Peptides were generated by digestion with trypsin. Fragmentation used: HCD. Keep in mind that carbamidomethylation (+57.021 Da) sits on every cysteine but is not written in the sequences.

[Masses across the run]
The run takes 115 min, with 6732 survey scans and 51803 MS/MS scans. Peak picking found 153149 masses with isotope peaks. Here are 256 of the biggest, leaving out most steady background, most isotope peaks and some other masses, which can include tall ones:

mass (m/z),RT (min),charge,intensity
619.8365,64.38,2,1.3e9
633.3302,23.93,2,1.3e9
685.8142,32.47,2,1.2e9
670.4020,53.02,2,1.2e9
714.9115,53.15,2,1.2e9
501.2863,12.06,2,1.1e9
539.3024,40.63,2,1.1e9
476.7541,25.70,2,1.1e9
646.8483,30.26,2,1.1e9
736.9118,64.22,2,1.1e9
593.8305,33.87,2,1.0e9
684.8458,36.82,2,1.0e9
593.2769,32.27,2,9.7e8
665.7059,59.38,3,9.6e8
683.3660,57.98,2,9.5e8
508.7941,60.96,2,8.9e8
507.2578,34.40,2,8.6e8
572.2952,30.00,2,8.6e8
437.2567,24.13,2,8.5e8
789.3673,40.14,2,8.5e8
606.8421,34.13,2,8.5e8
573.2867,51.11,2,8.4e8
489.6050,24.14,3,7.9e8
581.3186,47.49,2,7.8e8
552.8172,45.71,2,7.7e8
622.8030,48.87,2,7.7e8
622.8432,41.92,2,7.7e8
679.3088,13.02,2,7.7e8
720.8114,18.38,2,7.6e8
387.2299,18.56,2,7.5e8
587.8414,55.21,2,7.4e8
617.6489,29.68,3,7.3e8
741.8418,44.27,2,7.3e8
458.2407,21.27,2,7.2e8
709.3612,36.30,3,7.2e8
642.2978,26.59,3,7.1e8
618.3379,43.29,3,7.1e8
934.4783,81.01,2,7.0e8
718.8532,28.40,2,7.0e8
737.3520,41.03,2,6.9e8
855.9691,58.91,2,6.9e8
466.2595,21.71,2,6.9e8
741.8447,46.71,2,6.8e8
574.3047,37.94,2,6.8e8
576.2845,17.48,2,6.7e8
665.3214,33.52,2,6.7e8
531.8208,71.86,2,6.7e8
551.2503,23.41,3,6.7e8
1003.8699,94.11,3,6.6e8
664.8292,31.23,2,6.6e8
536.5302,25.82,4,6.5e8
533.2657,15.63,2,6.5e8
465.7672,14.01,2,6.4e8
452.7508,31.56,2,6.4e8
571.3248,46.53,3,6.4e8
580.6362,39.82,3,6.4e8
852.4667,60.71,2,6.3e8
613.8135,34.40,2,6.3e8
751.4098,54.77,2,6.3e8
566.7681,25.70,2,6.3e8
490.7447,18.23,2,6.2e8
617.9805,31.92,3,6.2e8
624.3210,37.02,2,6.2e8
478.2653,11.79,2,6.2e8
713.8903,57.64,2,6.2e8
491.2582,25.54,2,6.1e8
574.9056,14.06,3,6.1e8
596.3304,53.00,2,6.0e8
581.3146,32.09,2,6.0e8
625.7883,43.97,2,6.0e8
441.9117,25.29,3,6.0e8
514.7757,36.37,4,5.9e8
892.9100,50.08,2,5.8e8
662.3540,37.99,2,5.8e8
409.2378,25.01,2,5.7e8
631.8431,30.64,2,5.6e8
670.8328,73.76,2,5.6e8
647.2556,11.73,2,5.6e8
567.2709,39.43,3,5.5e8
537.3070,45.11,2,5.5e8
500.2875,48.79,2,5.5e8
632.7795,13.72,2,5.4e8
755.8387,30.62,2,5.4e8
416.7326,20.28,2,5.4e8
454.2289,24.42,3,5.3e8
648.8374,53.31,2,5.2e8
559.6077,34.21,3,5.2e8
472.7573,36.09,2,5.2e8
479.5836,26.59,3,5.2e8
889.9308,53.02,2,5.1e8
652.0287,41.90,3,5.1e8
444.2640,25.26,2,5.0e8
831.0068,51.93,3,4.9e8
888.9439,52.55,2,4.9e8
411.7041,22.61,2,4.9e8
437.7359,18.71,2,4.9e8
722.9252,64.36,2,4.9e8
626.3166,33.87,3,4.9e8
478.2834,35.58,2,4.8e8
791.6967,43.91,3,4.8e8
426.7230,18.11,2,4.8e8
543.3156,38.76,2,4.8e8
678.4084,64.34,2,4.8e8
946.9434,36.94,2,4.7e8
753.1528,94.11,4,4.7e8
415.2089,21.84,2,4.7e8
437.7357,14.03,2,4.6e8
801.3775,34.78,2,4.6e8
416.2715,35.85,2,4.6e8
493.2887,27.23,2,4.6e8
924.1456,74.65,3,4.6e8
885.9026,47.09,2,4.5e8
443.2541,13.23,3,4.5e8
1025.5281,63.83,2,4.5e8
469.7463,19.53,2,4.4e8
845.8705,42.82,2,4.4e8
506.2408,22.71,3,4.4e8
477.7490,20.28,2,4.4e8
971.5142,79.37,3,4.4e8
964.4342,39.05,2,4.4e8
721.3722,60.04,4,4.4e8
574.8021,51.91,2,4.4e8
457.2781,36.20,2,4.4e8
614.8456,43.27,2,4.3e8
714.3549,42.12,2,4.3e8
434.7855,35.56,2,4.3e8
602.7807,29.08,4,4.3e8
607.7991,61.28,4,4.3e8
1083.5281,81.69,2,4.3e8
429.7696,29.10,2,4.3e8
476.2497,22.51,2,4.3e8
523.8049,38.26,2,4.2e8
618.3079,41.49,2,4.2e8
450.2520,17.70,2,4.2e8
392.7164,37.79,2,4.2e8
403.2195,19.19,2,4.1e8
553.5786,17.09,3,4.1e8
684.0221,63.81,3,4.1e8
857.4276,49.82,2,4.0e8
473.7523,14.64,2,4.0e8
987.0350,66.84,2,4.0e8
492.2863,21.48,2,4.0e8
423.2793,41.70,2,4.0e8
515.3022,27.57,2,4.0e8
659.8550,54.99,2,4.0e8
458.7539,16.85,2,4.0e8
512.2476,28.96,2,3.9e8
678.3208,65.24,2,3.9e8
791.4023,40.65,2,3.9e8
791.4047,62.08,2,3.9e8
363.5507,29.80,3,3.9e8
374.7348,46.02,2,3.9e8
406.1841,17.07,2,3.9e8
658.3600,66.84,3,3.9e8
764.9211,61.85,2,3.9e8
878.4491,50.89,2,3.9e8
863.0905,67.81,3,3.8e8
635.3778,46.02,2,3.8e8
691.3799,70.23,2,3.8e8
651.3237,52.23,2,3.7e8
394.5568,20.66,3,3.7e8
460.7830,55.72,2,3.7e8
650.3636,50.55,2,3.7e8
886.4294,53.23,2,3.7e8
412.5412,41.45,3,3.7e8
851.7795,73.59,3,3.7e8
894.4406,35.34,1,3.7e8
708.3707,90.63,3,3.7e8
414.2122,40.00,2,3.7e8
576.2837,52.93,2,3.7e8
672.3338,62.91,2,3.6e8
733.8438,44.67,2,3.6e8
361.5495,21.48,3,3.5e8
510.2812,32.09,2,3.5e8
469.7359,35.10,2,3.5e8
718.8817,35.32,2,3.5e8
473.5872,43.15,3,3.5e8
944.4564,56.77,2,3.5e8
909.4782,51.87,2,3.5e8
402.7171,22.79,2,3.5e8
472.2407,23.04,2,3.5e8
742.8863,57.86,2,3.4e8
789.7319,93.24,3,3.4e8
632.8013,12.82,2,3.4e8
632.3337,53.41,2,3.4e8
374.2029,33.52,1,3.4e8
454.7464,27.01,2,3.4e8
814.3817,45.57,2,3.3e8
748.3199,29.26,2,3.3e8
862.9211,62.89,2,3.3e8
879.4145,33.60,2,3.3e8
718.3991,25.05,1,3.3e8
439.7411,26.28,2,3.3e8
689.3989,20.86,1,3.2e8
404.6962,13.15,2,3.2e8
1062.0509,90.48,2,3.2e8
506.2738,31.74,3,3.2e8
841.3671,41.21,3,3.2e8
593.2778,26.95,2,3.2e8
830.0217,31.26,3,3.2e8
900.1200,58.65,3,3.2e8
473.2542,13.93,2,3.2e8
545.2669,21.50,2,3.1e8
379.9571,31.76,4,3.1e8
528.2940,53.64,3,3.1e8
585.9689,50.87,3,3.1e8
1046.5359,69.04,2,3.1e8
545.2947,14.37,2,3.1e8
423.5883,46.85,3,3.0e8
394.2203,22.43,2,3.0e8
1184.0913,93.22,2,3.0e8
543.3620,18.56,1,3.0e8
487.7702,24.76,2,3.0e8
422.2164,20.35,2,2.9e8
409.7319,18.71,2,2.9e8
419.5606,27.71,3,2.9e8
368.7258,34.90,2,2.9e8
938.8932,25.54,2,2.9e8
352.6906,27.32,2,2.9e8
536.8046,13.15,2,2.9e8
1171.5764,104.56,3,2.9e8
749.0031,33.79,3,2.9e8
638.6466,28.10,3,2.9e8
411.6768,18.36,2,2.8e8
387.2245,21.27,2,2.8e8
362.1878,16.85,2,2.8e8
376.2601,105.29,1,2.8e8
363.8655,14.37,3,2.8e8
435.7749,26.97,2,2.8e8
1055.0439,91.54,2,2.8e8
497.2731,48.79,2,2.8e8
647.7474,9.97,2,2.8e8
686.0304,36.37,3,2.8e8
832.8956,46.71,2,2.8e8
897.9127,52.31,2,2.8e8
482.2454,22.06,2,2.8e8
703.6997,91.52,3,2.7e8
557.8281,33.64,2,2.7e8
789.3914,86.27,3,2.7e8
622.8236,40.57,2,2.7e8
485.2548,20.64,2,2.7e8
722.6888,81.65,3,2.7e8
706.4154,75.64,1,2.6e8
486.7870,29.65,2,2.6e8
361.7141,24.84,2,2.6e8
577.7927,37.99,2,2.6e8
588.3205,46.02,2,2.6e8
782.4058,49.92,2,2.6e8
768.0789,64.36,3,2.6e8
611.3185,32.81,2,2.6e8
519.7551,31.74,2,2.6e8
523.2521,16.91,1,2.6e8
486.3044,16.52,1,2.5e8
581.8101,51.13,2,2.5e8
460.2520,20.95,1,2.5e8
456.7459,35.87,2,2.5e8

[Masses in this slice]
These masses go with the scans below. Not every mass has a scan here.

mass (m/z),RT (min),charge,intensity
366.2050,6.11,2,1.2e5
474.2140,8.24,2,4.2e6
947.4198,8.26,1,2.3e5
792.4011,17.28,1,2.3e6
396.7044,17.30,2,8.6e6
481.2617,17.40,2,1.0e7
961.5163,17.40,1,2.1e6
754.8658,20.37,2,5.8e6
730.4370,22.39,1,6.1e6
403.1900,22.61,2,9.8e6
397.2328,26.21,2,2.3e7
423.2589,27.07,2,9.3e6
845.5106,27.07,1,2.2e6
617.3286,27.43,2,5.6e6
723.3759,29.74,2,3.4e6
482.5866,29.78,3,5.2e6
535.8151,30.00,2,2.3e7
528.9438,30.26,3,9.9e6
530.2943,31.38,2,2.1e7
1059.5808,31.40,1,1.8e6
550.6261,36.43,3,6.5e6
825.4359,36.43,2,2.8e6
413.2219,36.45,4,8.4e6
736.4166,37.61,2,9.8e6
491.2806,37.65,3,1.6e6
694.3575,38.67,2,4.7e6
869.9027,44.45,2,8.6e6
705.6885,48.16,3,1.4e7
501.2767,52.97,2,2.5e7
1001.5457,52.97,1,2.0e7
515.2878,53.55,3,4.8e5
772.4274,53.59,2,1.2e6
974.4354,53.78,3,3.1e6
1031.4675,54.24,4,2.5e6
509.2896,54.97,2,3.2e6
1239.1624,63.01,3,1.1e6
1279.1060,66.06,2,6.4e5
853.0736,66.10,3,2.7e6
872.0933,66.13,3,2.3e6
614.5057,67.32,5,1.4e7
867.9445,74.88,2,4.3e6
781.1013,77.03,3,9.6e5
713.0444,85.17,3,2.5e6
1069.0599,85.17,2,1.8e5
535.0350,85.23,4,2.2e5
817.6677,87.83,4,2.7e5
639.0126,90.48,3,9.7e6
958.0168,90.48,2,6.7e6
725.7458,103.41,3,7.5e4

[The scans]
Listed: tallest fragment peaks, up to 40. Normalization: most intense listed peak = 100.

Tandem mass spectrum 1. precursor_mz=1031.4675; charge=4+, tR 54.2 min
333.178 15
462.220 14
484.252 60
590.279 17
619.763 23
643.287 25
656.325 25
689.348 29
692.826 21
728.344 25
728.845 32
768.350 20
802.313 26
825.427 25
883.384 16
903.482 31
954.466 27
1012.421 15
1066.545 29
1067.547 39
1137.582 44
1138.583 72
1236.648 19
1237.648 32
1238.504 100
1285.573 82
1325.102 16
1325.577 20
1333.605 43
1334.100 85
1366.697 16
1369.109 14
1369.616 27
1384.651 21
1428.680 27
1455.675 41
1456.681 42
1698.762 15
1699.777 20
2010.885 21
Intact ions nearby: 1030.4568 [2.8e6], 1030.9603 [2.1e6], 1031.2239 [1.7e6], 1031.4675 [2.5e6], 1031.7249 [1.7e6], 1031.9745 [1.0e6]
Assignment: REPTPPFETDDVAPLSDDKPQFGN(deam)QTPEEDETTFDR via the M+1 peak [low, 40%]; REPTPPFETDDVAPLSDDKPQFGNQTPEEDETTFDR via the M+2 peak [very low, 25%]; REPTPPFETDDVAPLSDDKPQ(deam)FGNQTPEEDETTFDR via the M+1 peak [very low, 10%]; REPTPPFETDDVAPLSDDKPQFGNQ(deam)TPEEDETTFDR via the M+1 peak [very low, 10%]
Fragment annotation for the leading candidate: 484.252: b4, 619.763: y10 2+, 643.287: b11 2+, 656.325: int PLSDDK, 692.826: b12 2+, 728.344: b13 2+, 728.845: b13 2+ iso1, 768.350: y6, 825.427: b7, 883.384: y7, 954.466: b8, 1012.421: y8, 1238.504: y10, 1285.573: b11, 1325.102: y23-H2O 2+, 1325.577: y23-NH3 2+, 1334.100: y23 2+, 1369.616: y24 2+, 1384.651: b12, 1455.675: b13, 1456.681: b13 iso1

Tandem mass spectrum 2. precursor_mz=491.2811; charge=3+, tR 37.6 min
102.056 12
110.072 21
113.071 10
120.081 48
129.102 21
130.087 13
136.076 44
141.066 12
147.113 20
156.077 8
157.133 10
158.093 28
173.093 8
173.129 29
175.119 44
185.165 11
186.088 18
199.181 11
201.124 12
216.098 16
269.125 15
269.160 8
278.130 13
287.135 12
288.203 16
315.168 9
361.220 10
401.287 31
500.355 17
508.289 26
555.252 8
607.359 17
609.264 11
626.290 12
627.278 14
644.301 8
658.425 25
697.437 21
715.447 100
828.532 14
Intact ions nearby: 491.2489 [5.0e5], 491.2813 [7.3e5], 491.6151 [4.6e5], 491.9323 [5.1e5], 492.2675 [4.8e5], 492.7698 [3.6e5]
Assignment: NATNATAIGGTVIIR [very high, 99%]
Fragment annotation: 158.093: a2, 173.093: int AT, 173.129: int TV-CO, 175.119: y1, 186.088: b2, 201.124: int TV, 216.098: int TN, 269.125: b3-H2O, 287.135: b3, 288.203: y2, 315.168: int GGTV, 401.287: y3, 500.355: y4, 555.252: b6-H2O, 626.290: b7-H2O, 627.278: b7-NH3, 644.301: b7, 658.425: y6, 697.437: y7-H2O, 715.447: y7, 828.532: y8

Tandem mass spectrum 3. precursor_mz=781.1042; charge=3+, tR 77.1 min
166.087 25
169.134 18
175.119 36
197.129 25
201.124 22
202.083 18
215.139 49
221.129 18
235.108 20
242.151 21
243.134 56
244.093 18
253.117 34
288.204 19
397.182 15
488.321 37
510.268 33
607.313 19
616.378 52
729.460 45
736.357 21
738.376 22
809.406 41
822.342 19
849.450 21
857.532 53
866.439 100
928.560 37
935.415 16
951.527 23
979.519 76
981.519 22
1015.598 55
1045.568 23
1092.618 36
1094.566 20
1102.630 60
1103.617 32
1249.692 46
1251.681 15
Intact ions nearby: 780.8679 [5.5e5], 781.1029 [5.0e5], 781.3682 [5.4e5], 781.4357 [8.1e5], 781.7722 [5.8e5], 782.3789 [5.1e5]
Assignment: ASTHIVEAGIIFSSAQLQSILR [very high, 99%]
Fragment annotation: 175.119: y1, 201.124: int SI, 235.108: int FS, 242.151: int QL, 288.204: y2, 397.182: b4, 488.321: y4, 510.268: b5, 616.378: y5, 729.460: y6, 738.376: b7, 809.406: b8, 857.532: y7, 866.439: b9, 928.560: y8, 951.527: a10, 979.519: b10, 1015.598: y9, 1092.618: b11, 1102.630: y10, 1249.692: y11

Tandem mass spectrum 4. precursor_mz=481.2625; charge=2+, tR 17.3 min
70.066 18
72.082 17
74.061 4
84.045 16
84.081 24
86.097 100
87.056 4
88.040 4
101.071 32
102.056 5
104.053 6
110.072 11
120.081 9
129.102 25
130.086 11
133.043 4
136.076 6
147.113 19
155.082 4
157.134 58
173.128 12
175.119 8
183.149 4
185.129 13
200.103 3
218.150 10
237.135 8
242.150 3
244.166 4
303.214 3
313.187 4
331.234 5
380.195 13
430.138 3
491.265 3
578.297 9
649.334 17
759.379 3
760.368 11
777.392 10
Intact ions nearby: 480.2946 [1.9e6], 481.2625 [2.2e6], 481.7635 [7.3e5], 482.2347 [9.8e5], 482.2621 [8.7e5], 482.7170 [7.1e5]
Assignment: ALQASCLAK [very high, 99%]
Fragment annotation: 84.045: immonium Q-NH3, 84.081: immonium K-NH3, 86.097: immonium L/I, 101.071: immonium Q, 129.102: y1-H2O, 130.086: y1-NH3, 133.043: immonium C(cam), 147.113: y1, 157.134: a2, 185.129: b2, 200.103: int QA, 218.150: y2, 242.150: int LQ, 313.187: b3, 331.234: y3, 380.195: y7-H2O 2+, 491.265: y4, 578.297: y5, 649.334: y6, 759.379: y7-H2O, 760.368: y7-NH3, 777.392: y7

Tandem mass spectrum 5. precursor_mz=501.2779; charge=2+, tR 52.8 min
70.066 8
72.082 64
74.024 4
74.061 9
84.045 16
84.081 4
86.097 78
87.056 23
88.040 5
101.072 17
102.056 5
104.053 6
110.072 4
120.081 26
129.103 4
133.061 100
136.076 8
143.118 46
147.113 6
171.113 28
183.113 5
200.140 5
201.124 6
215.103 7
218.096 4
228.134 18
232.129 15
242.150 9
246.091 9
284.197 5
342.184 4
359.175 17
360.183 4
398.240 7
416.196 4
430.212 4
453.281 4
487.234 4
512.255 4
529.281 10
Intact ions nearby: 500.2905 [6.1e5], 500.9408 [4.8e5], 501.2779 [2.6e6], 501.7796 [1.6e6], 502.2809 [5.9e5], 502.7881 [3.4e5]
Assignment: AVINMLQVN [very high, 99%]
Fragment annotation: 72.082: immonium V, 84.045: immonium Q-NH3, 86.097: immonium L/I, 87.056: immonium N, 101.072: immonium Q, 104.053: immonium M, 133.061: y1, 143.118: a2, 171.113: b2, 200.140: int IN-CO, 215.103: y2-NH3, 218.096: int NM-CO, 228.134: int IN, 232.129: y2, 242.150: int LQ, 246.091: int NM, 284.197: b3, 359.175: int INM, 398.240: b4, 487.234: int NMLQ, 512.255: b5-NH3, 529.281: b5

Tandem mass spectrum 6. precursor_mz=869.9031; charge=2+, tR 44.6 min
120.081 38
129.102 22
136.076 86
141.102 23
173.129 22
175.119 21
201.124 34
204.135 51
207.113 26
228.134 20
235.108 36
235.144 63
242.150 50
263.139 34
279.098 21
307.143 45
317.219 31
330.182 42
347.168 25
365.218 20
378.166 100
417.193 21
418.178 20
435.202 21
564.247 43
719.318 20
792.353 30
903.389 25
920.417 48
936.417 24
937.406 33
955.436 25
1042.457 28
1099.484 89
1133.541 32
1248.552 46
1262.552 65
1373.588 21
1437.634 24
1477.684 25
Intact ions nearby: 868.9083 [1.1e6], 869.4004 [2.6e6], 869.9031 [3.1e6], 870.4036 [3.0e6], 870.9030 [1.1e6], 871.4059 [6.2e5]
Assignment: VYDIDNVQDIEQCK [very high, 99%]
Fragment annotation: 129.102: y1-H2O, 136.076: immonium Y, 228.134: int VQ, 235.144: a2, 263.139: b2, 279.098: int YD, 307.143: y2, 378.166: b3, 417.193: y3-H2O, 418.178: y3-NH3, 435.202: y3, 564.247: y4, 792.353: y6, 903.389: y7-NH3, 920.417: y7, 1248.552: y10
Likely also present: FSIQYGSGSCNGYLGK, 2+, precursor 869.40. Ions: 204.135: y2, 235.108: b2, 317.219: y3, 955.436: y9, 1042.457: y10, 1099.484: y11, 1262.552: y12

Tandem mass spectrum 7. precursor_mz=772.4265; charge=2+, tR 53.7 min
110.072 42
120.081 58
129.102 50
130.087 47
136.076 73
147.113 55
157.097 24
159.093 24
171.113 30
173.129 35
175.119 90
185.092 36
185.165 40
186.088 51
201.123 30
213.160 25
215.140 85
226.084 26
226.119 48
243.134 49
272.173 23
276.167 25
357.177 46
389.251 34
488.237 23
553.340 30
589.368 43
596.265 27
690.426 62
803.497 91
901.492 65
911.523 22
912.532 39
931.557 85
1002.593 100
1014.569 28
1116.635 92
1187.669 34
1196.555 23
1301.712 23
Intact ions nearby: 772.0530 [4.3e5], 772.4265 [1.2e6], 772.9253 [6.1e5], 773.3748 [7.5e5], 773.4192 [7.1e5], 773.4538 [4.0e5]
Assignment: LENANAQLTSLLTR [very high, 99%]
Fragment annotation: 173.129: int SL-CO, 175.119: y1, 186.088: int NA, 201.123: int SL, 215.140: a2, 243.134: b2, 276.167: y2, 357.177: b3, 389.251: y3, 589.368: y5, 596.265: b6-NH3, 803.497: y7, 931.557: y8, 1002.593: y9, 1116.635: y10, 1187.669: y11, 1301.712: y12

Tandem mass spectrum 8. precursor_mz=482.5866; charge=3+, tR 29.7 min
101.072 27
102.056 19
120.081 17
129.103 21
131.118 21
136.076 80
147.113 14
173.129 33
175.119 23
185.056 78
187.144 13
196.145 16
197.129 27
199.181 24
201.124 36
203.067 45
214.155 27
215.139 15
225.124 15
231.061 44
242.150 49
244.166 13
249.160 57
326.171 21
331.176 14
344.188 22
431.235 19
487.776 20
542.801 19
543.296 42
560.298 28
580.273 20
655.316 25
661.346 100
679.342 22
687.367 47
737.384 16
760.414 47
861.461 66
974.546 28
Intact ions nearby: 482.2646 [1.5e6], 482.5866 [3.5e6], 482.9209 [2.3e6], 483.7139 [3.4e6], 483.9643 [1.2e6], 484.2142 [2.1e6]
Assignment: DDLQLTVTCRPK [very high, 99%]
Fragment annotation: 101.072: immonium Q, 129.103: y1-H2O, 147.113: y1, 203.067: a2, 231.061: b2, 244.166: y2, 331.176: y5 2+, 431.235: y7 2+, 487.776: y8 2+, 542.801: y9-H2O 2+, 543.296: y9-NH3 2+, 560.298: y4, 661.346: y5, 760.414: y6, 861.461: y7, 974.546: y8

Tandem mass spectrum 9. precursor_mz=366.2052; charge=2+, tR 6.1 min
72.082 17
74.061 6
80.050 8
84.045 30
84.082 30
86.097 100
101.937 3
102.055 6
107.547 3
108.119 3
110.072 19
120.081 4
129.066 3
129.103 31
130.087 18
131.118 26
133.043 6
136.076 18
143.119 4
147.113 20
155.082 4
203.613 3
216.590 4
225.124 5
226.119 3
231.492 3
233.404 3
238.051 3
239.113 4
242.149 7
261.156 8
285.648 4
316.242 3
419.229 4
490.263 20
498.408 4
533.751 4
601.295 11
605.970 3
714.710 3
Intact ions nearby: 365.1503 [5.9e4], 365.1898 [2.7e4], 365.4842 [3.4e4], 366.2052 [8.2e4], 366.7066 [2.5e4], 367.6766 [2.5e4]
Assignment: LQAGTNK [moderate, 80%]
Fragment annotation: 74.061: immonium T, 84.045: immonium Q-NH3, 84.082: immonium K-NH3, 86.097: immonium L/I, 129.066: int AG, 129.103: y1-H2O, 130.087: y1-NH3, 147.113: y1, 225.124: b2-NH3, 242.149: b2, 261.156: y2, 419.229: y4, 490.263: y5, 601.295: y6-NH3

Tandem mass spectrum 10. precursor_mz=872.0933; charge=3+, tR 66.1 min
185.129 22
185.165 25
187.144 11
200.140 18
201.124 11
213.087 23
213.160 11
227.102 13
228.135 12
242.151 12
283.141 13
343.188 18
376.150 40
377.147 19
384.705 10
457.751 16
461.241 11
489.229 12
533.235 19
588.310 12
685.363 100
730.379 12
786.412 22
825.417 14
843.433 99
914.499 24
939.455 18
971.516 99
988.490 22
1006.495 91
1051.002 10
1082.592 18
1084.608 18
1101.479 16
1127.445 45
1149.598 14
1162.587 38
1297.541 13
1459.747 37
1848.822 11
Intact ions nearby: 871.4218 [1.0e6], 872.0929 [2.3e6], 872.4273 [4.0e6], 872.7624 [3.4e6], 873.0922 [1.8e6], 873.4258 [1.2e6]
Assignment: LVPGTNYSMFNDLGVYGTPGQVER [high, 90%]
Fragment annotation: 185.165: a2, 200.140: int QV-CO, 213.160: b2, 228.135: int QV, 283.141: int PGQ, 343.188: y6 2+, 377.147: int FND, 384.705: y7-H2O 2+, 533.235: int PGTNY, 588.310: y5, 685.363: y6, 786.412: y7, 825.417: y8-H2O, 843.433: y8, 988.490: y9-H2O, 1006.495: y9, 1162.587: y11

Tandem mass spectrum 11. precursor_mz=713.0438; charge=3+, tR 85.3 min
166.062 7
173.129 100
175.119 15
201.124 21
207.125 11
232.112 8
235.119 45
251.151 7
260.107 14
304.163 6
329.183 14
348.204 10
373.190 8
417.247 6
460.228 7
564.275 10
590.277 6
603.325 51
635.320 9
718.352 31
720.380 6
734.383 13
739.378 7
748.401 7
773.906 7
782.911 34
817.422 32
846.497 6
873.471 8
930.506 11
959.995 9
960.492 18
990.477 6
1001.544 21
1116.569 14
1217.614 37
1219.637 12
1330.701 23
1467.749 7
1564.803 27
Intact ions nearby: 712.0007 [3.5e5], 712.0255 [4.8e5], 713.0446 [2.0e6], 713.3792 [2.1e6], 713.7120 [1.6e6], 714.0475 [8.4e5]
Assignment: TVQMIPHLTDAIVDWIER [very high, 99%]
Fragment annotation: 173.129: a2, 175.119: y1, 201.124: b2, 207.125: int PH-CO, 232.112: int QM-CO, 235.119: int PH, 251.151: int HL, 260.107: int QM, 304.163: y2, 329.183: b3, 348.204: int IPH, 373.190: int QMI, 417.247: y3, 564.275: int PHLTD, 603.325: y4, 635.320: int PHLTDA, 718.352: y5, 734.383: y12 2+, 773.906: y13-H2O 2+, 782.911: y13 2+, 817.422: y6, 930.506: y7, 959.995: y16-H2O 2+, 960.492: y16-NH3 2+, 1001.544: y8, 1116.569: y9, 1217.614: y10, 1330.701: y11, 1467.749: y12, 1564.803: y13

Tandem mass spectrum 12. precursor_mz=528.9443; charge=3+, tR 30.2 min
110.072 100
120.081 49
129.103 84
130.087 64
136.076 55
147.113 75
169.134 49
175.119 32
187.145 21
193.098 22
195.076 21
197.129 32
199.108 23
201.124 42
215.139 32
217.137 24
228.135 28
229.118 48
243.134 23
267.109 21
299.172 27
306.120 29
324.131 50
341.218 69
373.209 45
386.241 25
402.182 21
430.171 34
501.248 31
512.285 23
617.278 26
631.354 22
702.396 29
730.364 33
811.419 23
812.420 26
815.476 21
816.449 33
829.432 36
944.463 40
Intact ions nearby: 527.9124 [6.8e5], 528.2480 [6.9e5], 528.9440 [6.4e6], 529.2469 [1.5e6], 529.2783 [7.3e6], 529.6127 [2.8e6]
Assignment: EGHVLTIEGHHEVK [low, 55%]
Fragment annotation: 110.072: immonium H, 129.103: y1-H2O, 130.087: y1-NH3, 147.113: y1, 306.120: b3-H2O, 324.131: b3, 512.285: y4, 631.354: y11 2+

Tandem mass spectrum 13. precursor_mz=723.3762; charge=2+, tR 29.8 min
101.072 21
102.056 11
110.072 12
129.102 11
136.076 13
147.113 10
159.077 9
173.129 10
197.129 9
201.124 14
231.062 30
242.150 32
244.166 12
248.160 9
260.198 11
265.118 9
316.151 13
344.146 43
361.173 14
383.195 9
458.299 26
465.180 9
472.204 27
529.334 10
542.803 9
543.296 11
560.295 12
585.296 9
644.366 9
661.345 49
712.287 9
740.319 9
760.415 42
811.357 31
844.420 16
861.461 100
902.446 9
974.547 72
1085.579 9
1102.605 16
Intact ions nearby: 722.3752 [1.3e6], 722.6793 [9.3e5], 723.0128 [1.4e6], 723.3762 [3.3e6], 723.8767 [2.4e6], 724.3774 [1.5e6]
Same neutral mass as scan 8, at another charge and at about the same time. Shared peaks include that scan's b2, y1, y2, y4, y5, y6, y7 and y8.
Assignment: DDLQLTVTCRPK [very high, 99%]
Fragment annotation: 101.072: immonium Q, 129.102: y1-H2O, 147.113: y1, 173.129: int TV-CO, 201.124: int TV, 231.062: b2, 242.150: int LQ, 244.166: y2, 316.151: a3, 344.146: b3, 472.204: b4, 542.803: y9-H2O 2+, 543.296: y9-NH3 2+, 560.295: y4, 661.345: y5, 760.415: y6, 861.461: y7, 974.547: y8, 1085.579: y9-NH3, 1102.605: y9
Likely also present: VSSAHEEAPVADAEEDAPLTK, 3+, precursor 722.68. Ions: 248.160: y2, 458.299: y4, 529.334: y5, 644.366: y6, 740.319: b7, 811.357: b8, 902.446: y8

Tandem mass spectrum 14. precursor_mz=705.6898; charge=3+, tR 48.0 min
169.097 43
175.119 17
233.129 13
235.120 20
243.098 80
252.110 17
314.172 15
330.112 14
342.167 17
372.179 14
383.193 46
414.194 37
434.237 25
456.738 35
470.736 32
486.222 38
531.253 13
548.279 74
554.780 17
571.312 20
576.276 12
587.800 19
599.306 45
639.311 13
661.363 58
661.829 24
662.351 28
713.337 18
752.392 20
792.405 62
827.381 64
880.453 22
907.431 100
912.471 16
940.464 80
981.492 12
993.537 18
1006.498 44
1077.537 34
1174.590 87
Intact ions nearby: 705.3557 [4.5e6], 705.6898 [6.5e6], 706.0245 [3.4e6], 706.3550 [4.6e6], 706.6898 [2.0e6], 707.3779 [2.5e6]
Assignment: unassigned

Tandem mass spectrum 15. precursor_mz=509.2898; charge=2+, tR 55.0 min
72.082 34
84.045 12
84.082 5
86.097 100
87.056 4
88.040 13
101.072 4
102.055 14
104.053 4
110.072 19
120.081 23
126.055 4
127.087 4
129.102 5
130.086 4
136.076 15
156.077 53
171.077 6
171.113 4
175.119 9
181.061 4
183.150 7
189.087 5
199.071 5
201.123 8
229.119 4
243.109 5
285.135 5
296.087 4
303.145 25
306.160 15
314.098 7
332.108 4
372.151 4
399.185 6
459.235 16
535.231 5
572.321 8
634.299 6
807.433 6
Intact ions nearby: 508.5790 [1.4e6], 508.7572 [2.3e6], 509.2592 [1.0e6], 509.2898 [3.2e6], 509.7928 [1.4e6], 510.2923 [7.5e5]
Assignment: none found

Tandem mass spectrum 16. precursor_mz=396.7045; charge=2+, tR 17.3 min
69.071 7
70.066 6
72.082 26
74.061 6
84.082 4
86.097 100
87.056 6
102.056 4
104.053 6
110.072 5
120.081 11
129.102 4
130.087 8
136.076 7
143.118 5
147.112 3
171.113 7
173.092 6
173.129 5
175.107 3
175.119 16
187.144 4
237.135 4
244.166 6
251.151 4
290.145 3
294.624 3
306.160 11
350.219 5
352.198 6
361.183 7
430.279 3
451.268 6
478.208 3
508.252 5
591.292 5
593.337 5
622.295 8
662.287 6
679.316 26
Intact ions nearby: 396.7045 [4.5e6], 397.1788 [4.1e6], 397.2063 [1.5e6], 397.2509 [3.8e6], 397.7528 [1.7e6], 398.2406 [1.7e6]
Assignment: IGNFADR [very high, 99%]
Fragment annotation: 86.097: immonium L/I, 87.056: immonium N, 120.081: immonium F, 143.118: a2, 171.113: b2, 175.119: y1, 290.145: y2, 361.183: y3, 508.252: y4, 622.295: y5, 662.287: y6-NH3, 679.316: y6

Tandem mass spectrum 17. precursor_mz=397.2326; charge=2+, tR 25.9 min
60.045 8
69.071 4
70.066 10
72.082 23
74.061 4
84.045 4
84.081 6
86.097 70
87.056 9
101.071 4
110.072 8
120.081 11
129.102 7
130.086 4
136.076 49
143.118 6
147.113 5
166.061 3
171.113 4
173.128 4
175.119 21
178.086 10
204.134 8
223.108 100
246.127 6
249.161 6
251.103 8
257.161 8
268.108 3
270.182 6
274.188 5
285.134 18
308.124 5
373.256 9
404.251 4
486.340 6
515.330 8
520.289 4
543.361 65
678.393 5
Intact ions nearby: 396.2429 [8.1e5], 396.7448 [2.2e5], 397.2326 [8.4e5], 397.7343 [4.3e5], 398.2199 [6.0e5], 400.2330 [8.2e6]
Assignment: SYIAALR [very low, 35%]
Fragment annotation: 60.045: a1, 86.097: immonium L/I, 136.076: immonium Y, 175.119: y1, 223.108: a2, 251.103: b2, 543.361: y5

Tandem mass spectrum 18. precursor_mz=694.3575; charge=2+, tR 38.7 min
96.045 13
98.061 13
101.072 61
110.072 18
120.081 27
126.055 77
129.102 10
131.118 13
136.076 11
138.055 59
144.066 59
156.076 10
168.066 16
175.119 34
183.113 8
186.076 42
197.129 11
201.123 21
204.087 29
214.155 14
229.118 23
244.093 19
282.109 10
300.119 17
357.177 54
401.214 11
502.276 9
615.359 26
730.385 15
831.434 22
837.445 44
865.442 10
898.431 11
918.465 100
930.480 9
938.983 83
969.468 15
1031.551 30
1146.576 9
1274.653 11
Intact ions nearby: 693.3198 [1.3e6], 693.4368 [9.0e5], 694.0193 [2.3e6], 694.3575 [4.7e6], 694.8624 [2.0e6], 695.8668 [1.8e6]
Assignment: LDQISTDLNNVR [high, 90%]
Fragment annotation: 101.072: immonium Q, 175.119: y1, 201.123: a2, 229.118: b2, 357.177: b3, 502.276: y4, 615.359: y5, 730.385: y6, 831.434: y7, 918.465: y8, 1031.551: y9

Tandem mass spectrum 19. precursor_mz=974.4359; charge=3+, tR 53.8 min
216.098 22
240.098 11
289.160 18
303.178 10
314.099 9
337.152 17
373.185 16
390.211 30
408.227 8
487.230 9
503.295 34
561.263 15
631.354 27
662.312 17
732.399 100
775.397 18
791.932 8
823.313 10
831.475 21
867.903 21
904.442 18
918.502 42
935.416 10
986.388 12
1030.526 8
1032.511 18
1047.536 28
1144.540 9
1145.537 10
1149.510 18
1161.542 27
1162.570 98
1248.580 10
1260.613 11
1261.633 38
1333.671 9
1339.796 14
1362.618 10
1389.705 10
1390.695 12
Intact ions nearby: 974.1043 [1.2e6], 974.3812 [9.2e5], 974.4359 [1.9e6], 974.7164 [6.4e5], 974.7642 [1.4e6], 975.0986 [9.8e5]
Assignment: GNFDSSSQYQSDSQQVDESVTQLTNR via the M+1 peak [very high, 98%]
Fragment annotation: 216.098: int SQ, 289.160: y2, 373.185: y3-NH3, 390.211: y3, 503.295: y4, 631.354: y5, 732.399: y6, 823.313: b8, 831.475: y7, 918.502: y8, 986.388: b9, 1030.526: y9-NH3, 1047.536: y9, 1144.540: y10-H2O, 1145.537: y10-NH3, 1162.570: y10, 1261.633: y11, 1389.705: y12

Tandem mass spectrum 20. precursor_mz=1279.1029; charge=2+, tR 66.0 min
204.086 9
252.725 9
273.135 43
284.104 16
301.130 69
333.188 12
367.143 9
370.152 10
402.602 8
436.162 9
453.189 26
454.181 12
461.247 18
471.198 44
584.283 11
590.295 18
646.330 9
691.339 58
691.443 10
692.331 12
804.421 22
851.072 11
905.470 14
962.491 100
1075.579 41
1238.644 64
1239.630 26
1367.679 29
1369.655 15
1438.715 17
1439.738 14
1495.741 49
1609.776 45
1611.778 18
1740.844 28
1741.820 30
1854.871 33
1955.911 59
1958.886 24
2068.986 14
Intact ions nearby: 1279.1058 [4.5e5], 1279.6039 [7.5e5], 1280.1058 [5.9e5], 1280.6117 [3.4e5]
Assignment: NWSTITNMNGAEYIGTITEQSAR [very high, 99%]
Fragment annotation: 273.135: a2, 284.104: b2-NH3, 301.130: b2, 333.188: y3, 370.152: b3-H2O, 461.247: y4, 471.198: b4-H2O, 584.283: b5-H2O, 590.295: y5, 691.339: y6, 804.421: y7, 905.470: y8, 962.491: y9, 1075.579: y10, 1238.644: y11, 1367.679: y12, 1438.715: y13, 1495.741: y14, 1609.776: y15, 1740.844: y16, 1854.871: y17, 1955.911: y18, 2068.986: y19

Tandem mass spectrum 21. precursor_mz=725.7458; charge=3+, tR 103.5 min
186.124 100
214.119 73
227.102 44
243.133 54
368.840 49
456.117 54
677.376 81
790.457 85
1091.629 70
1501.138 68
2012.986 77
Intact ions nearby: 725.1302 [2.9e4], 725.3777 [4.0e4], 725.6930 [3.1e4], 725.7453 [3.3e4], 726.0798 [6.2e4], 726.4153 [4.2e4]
Assignment: NVLTPEIAFVSLTLFNQLR [low, 60%]
Fragment annotation: 186.124: a2, 214.119: b2, 227.102: int PE, 243.133: int EI, 677.376: y5, 790.457: y6, 1091.629: y9

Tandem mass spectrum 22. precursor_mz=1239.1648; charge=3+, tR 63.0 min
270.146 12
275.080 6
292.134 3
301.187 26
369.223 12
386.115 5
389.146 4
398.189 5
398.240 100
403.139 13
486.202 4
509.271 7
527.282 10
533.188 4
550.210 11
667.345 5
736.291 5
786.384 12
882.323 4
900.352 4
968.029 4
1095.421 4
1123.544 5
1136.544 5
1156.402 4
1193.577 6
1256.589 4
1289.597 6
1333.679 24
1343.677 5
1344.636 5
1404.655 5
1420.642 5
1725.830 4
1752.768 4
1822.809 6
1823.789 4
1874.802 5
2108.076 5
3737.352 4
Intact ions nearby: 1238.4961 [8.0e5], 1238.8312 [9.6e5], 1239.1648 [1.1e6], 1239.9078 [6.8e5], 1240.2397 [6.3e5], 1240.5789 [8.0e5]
Assignment: CNQFWYGGCGGNDNNFASQDMCETICVEPPGK via the M+3 peak [moderate, 70%]; CNQFWYGGCGGNDN(deam)NFASQDMCETICVEPPGK via the M+2 peak [very low, 5%]; CNQFWYGGCGGNDNN(deam)FASQDMCETICVEPPGK via the M+2 peak [very low, 5%]; CNQFWYGGCGGN(deam)DNNFASQDMCETICVEPPGK via the M+2 peak [very low, 5%]
Fragment annotation for the leading candidate: 275.080: b2, 301.187: y3, 386.115: b3-NH3, 398.240: y4, 403.139: b3, 486.202: int CVEP, 509.271: y5-H2O, 527.282: y5, 533.188: b4-NH3, 550.210: b4, 736.291: b5, 786.384: y7, 882.323: b6-NH3, 1156.402: b9-NH3, 1289.597: y11, 1420.642: y12

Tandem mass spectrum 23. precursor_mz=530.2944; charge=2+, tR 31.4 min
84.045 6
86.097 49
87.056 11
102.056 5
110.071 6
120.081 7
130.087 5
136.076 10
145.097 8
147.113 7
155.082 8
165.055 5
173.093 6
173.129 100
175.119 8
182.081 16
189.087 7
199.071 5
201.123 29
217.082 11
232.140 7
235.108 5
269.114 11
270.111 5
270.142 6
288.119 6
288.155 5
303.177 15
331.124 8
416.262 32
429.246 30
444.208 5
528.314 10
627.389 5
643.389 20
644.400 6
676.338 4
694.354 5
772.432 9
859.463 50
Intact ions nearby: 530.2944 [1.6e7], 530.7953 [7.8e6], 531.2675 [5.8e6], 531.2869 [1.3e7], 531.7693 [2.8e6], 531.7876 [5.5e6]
Assignment: SLSENIIAGR [very high, 99%]
Fragment annotation: 84.045: immonium E-H2O, 86.097: immonium L/I, 87.056: immonium N, 102.056: immonium E, 173.129: a2, 175.119: y1, 189.087: int SE-CO, 199.071: int SE-H2O, 201.123: b2, 217.082: int SE, 232.140: y2, 270.142: b3-H2O, 288.155: b3, 303.177: y3, 331.124: int SEN, 416.262: y4, 444.208: int LSEN, 643.389: y6, 772.432: y7, 859.463: y8

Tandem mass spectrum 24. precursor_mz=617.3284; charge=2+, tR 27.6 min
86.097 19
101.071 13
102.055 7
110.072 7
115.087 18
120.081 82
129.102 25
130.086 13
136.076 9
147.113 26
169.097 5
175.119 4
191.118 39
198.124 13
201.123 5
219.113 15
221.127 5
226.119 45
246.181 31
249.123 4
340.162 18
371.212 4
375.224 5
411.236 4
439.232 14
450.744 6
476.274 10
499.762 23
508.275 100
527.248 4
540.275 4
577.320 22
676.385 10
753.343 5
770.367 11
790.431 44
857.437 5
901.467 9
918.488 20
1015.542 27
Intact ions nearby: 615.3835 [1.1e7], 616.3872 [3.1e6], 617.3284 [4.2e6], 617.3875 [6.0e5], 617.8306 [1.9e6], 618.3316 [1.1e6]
Assignment: FAPQNVTTEVK [very high, 99%]
Fragment annotation: 101.071: immonium Q, 102.055: immonium E, 120.081: immonium F, 129.102: y1-H2O, 130.086: y1-NH3, 147.113: y1, 169.097: int AP, 191.118: a2, 198.124: int PQ-CO, 201.123: int VT, 219.113: b2, 226.119: int PQ, 246.181: y2, 340.162: int PQN, 375.224: y3, 439.232: int PQNV, 450.744: y8-H2O 2+, 476.274: y4, 499.762: y9-NH3 2+, 508.275: y9 2+, 540.275: int PQNVT, 577.320: y5, 676.385: y6, 790.431: y7, 901.467: y8-NH3, 918.488: y8, 1015.542: y9

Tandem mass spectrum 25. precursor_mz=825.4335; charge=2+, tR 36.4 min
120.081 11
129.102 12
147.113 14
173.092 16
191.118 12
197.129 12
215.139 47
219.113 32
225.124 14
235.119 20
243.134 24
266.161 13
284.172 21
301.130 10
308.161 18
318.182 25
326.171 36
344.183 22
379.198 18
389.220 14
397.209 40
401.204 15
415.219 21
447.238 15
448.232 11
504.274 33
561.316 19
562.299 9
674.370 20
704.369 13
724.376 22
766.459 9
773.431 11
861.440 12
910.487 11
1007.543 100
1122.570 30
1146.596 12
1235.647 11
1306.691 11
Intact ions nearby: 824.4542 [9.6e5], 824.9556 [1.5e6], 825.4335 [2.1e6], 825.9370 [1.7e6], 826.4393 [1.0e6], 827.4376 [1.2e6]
Assignment: ELTAIDPHVNIYHK [high, 90%]
Fragment annotation: 129.102: y1-H2O, 147.113: y1, 173.092: int TA, 215.139: a2, 225.124: b2-H2O, 235.119: int PH, 243.134: b2, 266.161: y2-H2O, 284.172: y2, 301.130: int YH, 326.171: b3-H2O, 344.183: b3, 397.209: b4-H2O, 401.204: int TAID, 415.219: b4, 447.238: y3, 448.232: int PHVN, 504.274: y8 2+, 561.316: int PHVNI, 704.369: y12 2+, 724.376: int PHVNIY, 773.431: y6, 910.487: y7, 1007.543: y8, 1122.570: y9, 1235.647: y10, 1306.691: y11
Likely also present: AFVAIGDHAGHVGLGVK, 2+, precursor 824.45. Ions: 219.113: b2, 318.182: b3, 389.220: b4, 766.459: y8, 1146.596: y12

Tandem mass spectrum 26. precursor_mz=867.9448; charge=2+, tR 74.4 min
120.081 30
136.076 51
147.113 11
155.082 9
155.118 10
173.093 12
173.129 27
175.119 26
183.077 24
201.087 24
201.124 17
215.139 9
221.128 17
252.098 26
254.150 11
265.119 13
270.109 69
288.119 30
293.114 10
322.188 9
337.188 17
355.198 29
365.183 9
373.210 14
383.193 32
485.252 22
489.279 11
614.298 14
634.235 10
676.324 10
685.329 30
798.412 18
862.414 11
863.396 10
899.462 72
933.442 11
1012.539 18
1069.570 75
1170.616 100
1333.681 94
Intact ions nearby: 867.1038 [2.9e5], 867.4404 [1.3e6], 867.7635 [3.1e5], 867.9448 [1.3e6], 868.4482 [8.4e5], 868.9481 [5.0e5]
Assignment: EASIYTGITLAEYFR via the M+1 peak [high, 90%]
Fragment annotation: 120.081: immonium F, 136.076: immonium Y, 173.093: a2, 173.129: int SI-CO, 175.119: y1, 183.077: b2-H2O, 201.087: b2, 201.124: int SI, 215.139: int IT, 265.119: int YT, 270.109: b3-H2O, 288.119: b3, 293.114: int EY, 322.188: y2, 373.210: int TGIT, 383.193: b4-H2O, 485.252: y3, 614.298: y4, 685.329: y5, 798.412: y6, 899.462: y7, 1012.539: y8, 1069.570: y9, 1170.616: y10, 1333.681: y11

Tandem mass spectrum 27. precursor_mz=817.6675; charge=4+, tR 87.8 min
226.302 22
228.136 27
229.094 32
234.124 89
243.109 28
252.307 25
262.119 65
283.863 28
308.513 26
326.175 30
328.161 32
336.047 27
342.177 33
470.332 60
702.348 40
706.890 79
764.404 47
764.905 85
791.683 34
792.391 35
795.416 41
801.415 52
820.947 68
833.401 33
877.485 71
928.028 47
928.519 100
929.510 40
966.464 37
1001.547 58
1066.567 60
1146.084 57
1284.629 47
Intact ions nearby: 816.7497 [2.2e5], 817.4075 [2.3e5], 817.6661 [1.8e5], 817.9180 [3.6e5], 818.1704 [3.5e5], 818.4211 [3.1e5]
Assignment: NFVNNLFQCEFTLLDGEIRDDKEPLIK [high, 90%]
Fragment annotation: 228.136: int NL, 229.094: int NN, 234.124: a2, 262.119: b2, 328.161: int VNN, 342.177: int NNL, 470.332: y4, 706.890: y12 2+, 764.404: y13 2+, 764.905: y13 2+ iso1, 820.947: y14 2+, 877.485: y15 2+, 1001.547: y17 2+, 1146.084: y19 2+

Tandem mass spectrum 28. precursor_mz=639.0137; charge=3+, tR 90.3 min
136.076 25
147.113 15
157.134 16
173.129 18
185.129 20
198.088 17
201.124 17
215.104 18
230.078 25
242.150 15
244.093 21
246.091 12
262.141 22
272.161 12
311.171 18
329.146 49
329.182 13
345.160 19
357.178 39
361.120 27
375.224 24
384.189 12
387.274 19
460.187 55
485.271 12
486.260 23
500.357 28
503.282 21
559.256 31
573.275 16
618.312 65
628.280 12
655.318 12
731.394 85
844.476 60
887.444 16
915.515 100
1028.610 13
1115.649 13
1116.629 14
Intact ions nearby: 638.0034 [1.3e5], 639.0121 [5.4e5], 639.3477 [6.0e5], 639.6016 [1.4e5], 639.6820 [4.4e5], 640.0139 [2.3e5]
Assignment: VDNMVIQSIALLDQLDK [very high, 99%]
Fragment annotation: 147.113: y1, 157.134: int IA-CO, 173.129: int SI-CO, 185.129: int IA, 201.124: int SI, 215.104: b2, 230.078: int DN, 242.150: int IQ, 244.093: int DQ, 246.091: int NM, 262.141: y2, 272.161: int SIA, 311.171: int IQS-H2O, 329.146: b3, 329.182: int IQS, 345.160: int NMV, 357.178: int LDQ, 361.120: int DNM, 375.224: y3, 460.187: b4, 485.271: y4-H2O, 486.260: y4-NH3, 503.282: y4, 559.256: b5, 618.312: y5, 655.318: b6-NH3, 731.394: y6, 844.476: y7, 915.515: y8, 1028.610: y9

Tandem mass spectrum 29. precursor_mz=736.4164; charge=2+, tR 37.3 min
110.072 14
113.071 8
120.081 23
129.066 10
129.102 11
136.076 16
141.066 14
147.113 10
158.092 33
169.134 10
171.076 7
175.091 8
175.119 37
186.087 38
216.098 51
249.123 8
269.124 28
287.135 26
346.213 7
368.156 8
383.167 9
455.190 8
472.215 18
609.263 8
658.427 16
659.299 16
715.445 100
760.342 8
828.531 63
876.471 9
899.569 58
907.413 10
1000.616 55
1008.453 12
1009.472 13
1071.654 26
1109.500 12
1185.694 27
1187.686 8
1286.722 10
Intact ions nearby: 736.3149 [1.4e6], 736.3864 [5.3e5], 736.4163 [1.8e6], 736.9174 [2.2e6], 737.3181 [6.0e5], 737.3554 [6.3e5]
Same neutral mass as scan 2, at another charge and at about the same time. The peaks in common include that scan's b2, b3, y1, y6, y7 and y8.
Assignment: NATNATAIGGTVIIR [very high, 99%]
Fragment annotation: 158.092: a2, 175.119: y1, 186.087: b2, 216.098: int TN, 269.124: b3-H2O, 287.135: b3, 383.167: b4-H2O, 455.190: b5-NH3, 472.215: b5, 658.427: y6, 715.445: y7, 828.531: y8, 899.569: y9, 1000.616: y10, 1071.654: y11, 1185.694: y12

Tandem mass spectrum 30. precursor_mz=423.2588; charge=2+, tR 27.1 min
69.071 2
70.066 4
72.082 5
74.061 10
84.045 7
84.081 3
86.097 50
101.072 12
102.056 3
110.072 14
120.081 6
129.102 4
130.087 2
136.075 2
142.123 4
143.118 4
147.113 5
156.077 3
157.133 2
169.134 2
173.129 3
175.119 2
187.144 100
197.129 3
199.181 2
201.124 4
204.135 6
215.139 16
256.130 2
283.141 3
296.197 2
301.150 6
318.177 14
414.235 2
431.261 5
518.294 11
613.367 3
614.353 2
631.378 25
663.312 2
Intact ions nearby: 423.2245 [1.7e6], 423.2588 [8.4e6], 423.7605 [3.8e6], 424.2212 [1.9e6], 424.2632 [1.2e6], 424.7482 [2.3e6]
Assignment: TILSINGK [very high, 99%]
Fragment annotation: 74.061: a1, 84.081: immonium K-NH3, 86.097: immonium L/I, 129.102: y1-H2O, 130.087: y1-NH3, 147.113: y1, 173.129: int LS-CO, 187.144: a2, 197.129: b2-H2O, 201.124: int LS, 204.135: y2, 215.139: b2, 301.150: y3-NH3, 318.177: y3, 414.235: y4-NH3, 431.261: y4, 518.294: y5, 613.367: y6-H2O, 614.353: y6-NH3, 631.378: y6

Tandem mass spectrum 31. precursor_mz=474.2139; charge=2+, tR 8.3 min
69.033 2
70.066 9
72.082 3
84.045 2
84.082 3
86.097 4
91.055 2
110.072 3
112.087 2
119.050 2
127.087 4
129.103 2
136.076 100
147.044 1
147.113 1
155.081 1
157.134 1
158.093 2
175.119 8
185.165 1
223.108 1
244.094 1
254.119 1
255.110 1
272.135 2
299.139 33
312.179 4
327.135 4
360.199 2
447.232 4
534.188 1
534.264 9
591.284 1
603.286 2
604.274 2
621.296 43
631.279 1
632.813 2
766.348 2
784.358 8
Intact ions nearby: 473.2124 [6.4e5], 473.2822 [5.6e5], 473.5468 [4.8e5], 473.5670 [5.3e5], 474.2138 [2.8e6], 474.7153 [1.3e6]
Assignment: YYSSSANR [very high, 99%]
Fragment annotation: 112.087: immonium R-NH3, 136.076: immonium Y, 158.093: y1-NH3, 175.119: y1, 272.135: y2-NH3, 299.139: a2, 327.135: b2, 360.199: y3, 447.232: y4, 534.264: y5, 603.286: y6-H2O, 604.274: y6-NH3, 621.296: y6, 766.348: y7-H2O, 784.358: y7

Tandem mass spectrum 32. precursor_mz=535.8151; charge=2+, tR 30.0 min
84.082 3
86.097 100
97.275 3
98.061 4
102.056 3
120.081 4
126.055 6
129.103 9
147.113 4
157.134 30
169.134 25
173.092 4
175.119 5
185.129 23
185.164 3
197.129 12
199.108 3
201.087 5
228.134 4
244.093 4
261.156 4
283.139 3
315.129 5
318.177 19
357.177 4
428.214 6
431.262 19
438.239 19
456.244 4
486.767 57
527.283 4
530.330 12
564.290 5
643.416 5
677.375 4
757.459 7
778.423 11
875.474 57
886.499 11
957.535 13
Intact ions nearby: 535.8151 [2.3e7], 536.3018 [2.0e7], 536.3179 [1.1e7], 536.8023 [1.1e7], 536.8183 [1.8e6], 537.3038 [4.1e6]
Assignment: IAENLVIGNK [very high, 99%]
Fragment annotation: 84.082: immonium K-NH3, 86.097: immonium L/I, 102.056: immonium E, 129.103: y1-H2O, 147.113: y1, 157.134: a2, 173.092: int AE-CO, 185.129: b2, 201.087: int AE, 228.134: int NL, 244.093: int EN, 261.156: y2, 315.129: int AEN, 318.177: y3, 357.177: int ENL, 428.214: b4, 431.262: y4, 456.244: int ENLV, 530.330: y5, 643.416: y6, 757.459: y7, 886.499: y8, 957.535: y9

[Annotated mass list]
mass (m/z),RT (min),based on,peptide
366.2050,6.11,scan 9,LQAGTNK (uncertain)
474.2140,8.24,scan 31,YYSSSANR
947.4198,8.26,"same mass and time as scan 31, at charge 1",YYSSSANR
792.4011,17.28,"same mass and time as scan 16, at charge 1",IGNFADR
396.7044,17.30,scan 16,IGNFADR
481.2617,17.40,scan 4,ALQASCLAK
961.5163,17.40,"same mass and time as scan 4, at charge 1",ALQASCLAK
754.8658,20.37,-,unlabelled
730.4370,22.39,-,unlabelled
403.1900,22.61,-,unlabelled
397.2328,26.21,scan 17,SYIAALR (only a guess)
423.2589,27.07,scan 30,TILSINGK
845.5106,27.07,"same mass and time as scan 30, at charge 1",TILSINGK
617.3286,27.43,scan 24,FAPQNVTTEVK
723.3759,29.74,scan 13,DDLQLTVTCRPK
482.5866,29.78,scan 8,DDLQLTVTCRPK
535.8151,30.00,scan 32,IAENLVIGNK
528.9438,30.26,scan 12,EGHVLTIEGHHEVK (uncertain)
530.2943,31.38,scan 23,SLSENIIAGR
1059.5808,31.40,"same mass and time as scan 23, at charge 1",SLSENIIAGR
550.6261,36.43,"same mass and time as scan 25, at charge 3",ELTAIDPHVNIYHK
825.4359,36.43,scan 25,ELTAIDPHVNIYHK
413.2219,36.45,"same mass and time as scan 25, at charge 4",ELTAIDPHVNIYHK
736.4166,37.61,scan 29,NATNATAIGGTVIIR
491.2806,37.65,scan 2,NATNATAIGGTVIIR
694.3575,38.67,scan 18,LDQISTDLNNVR
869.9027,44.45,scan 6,VYDIDNVQDIEQCK
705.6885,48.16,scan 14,unlabelled
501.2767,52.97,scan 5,AVINMLQVN
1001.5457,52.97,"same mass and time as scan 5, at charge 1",AVINMLQVN
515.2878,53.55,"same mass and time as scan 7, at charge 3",LENANAQLTSLLTR
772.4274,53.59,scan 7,LENANAQLTSLLTR
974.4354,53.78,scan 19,GNFDSSSQYQSDSQQVDESVTQLTNR via the M+1 peak
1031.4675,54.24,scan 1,REPTPPFETDDVAPLSDDKPQFGN(deam)QTPEEDETTFDR via the M+1 peak (uncertain)
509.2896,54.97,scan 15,unlabelled
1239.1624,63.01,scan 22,CNQFWYGGCGGNDNNFASQDMCETICVEPPGK via the M+3 peak (uncertain)
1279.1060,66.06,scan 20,NWSTITNMNGAEYIGTITEQSAR
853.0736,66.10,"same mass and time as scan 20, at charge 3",NWSTITNMNGAEYIGTITEQSAR
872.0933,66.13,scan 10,LVPGTNYSMFNDLGVYGTPGQVER
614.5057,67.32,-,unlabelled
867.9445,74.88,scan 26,EASIYTGITLAEYFR via the M+1 peak
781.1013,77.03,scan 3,ASTHIVEAGIIFSSAQLQSILR
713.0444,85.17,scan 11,TVQMIPHLTDAIVDWIER
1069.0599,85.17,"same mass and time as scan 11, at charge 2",TVQMIPHLTDAIVDWIER
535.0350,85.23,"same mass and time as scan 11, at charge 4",TVQMIPHLTDAIVDWIER
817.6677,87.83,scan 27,NFVNNLFQCEFTLLDGEIRDDKEPLIK
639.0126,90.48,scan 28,VDNMVIQSIALLDQLDK
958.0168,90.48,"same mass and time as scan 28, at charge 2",VDNMVIQSIALLDQLDK
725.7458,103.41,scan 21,NVLTPEIAFVSLTLFNQLR (uncertain)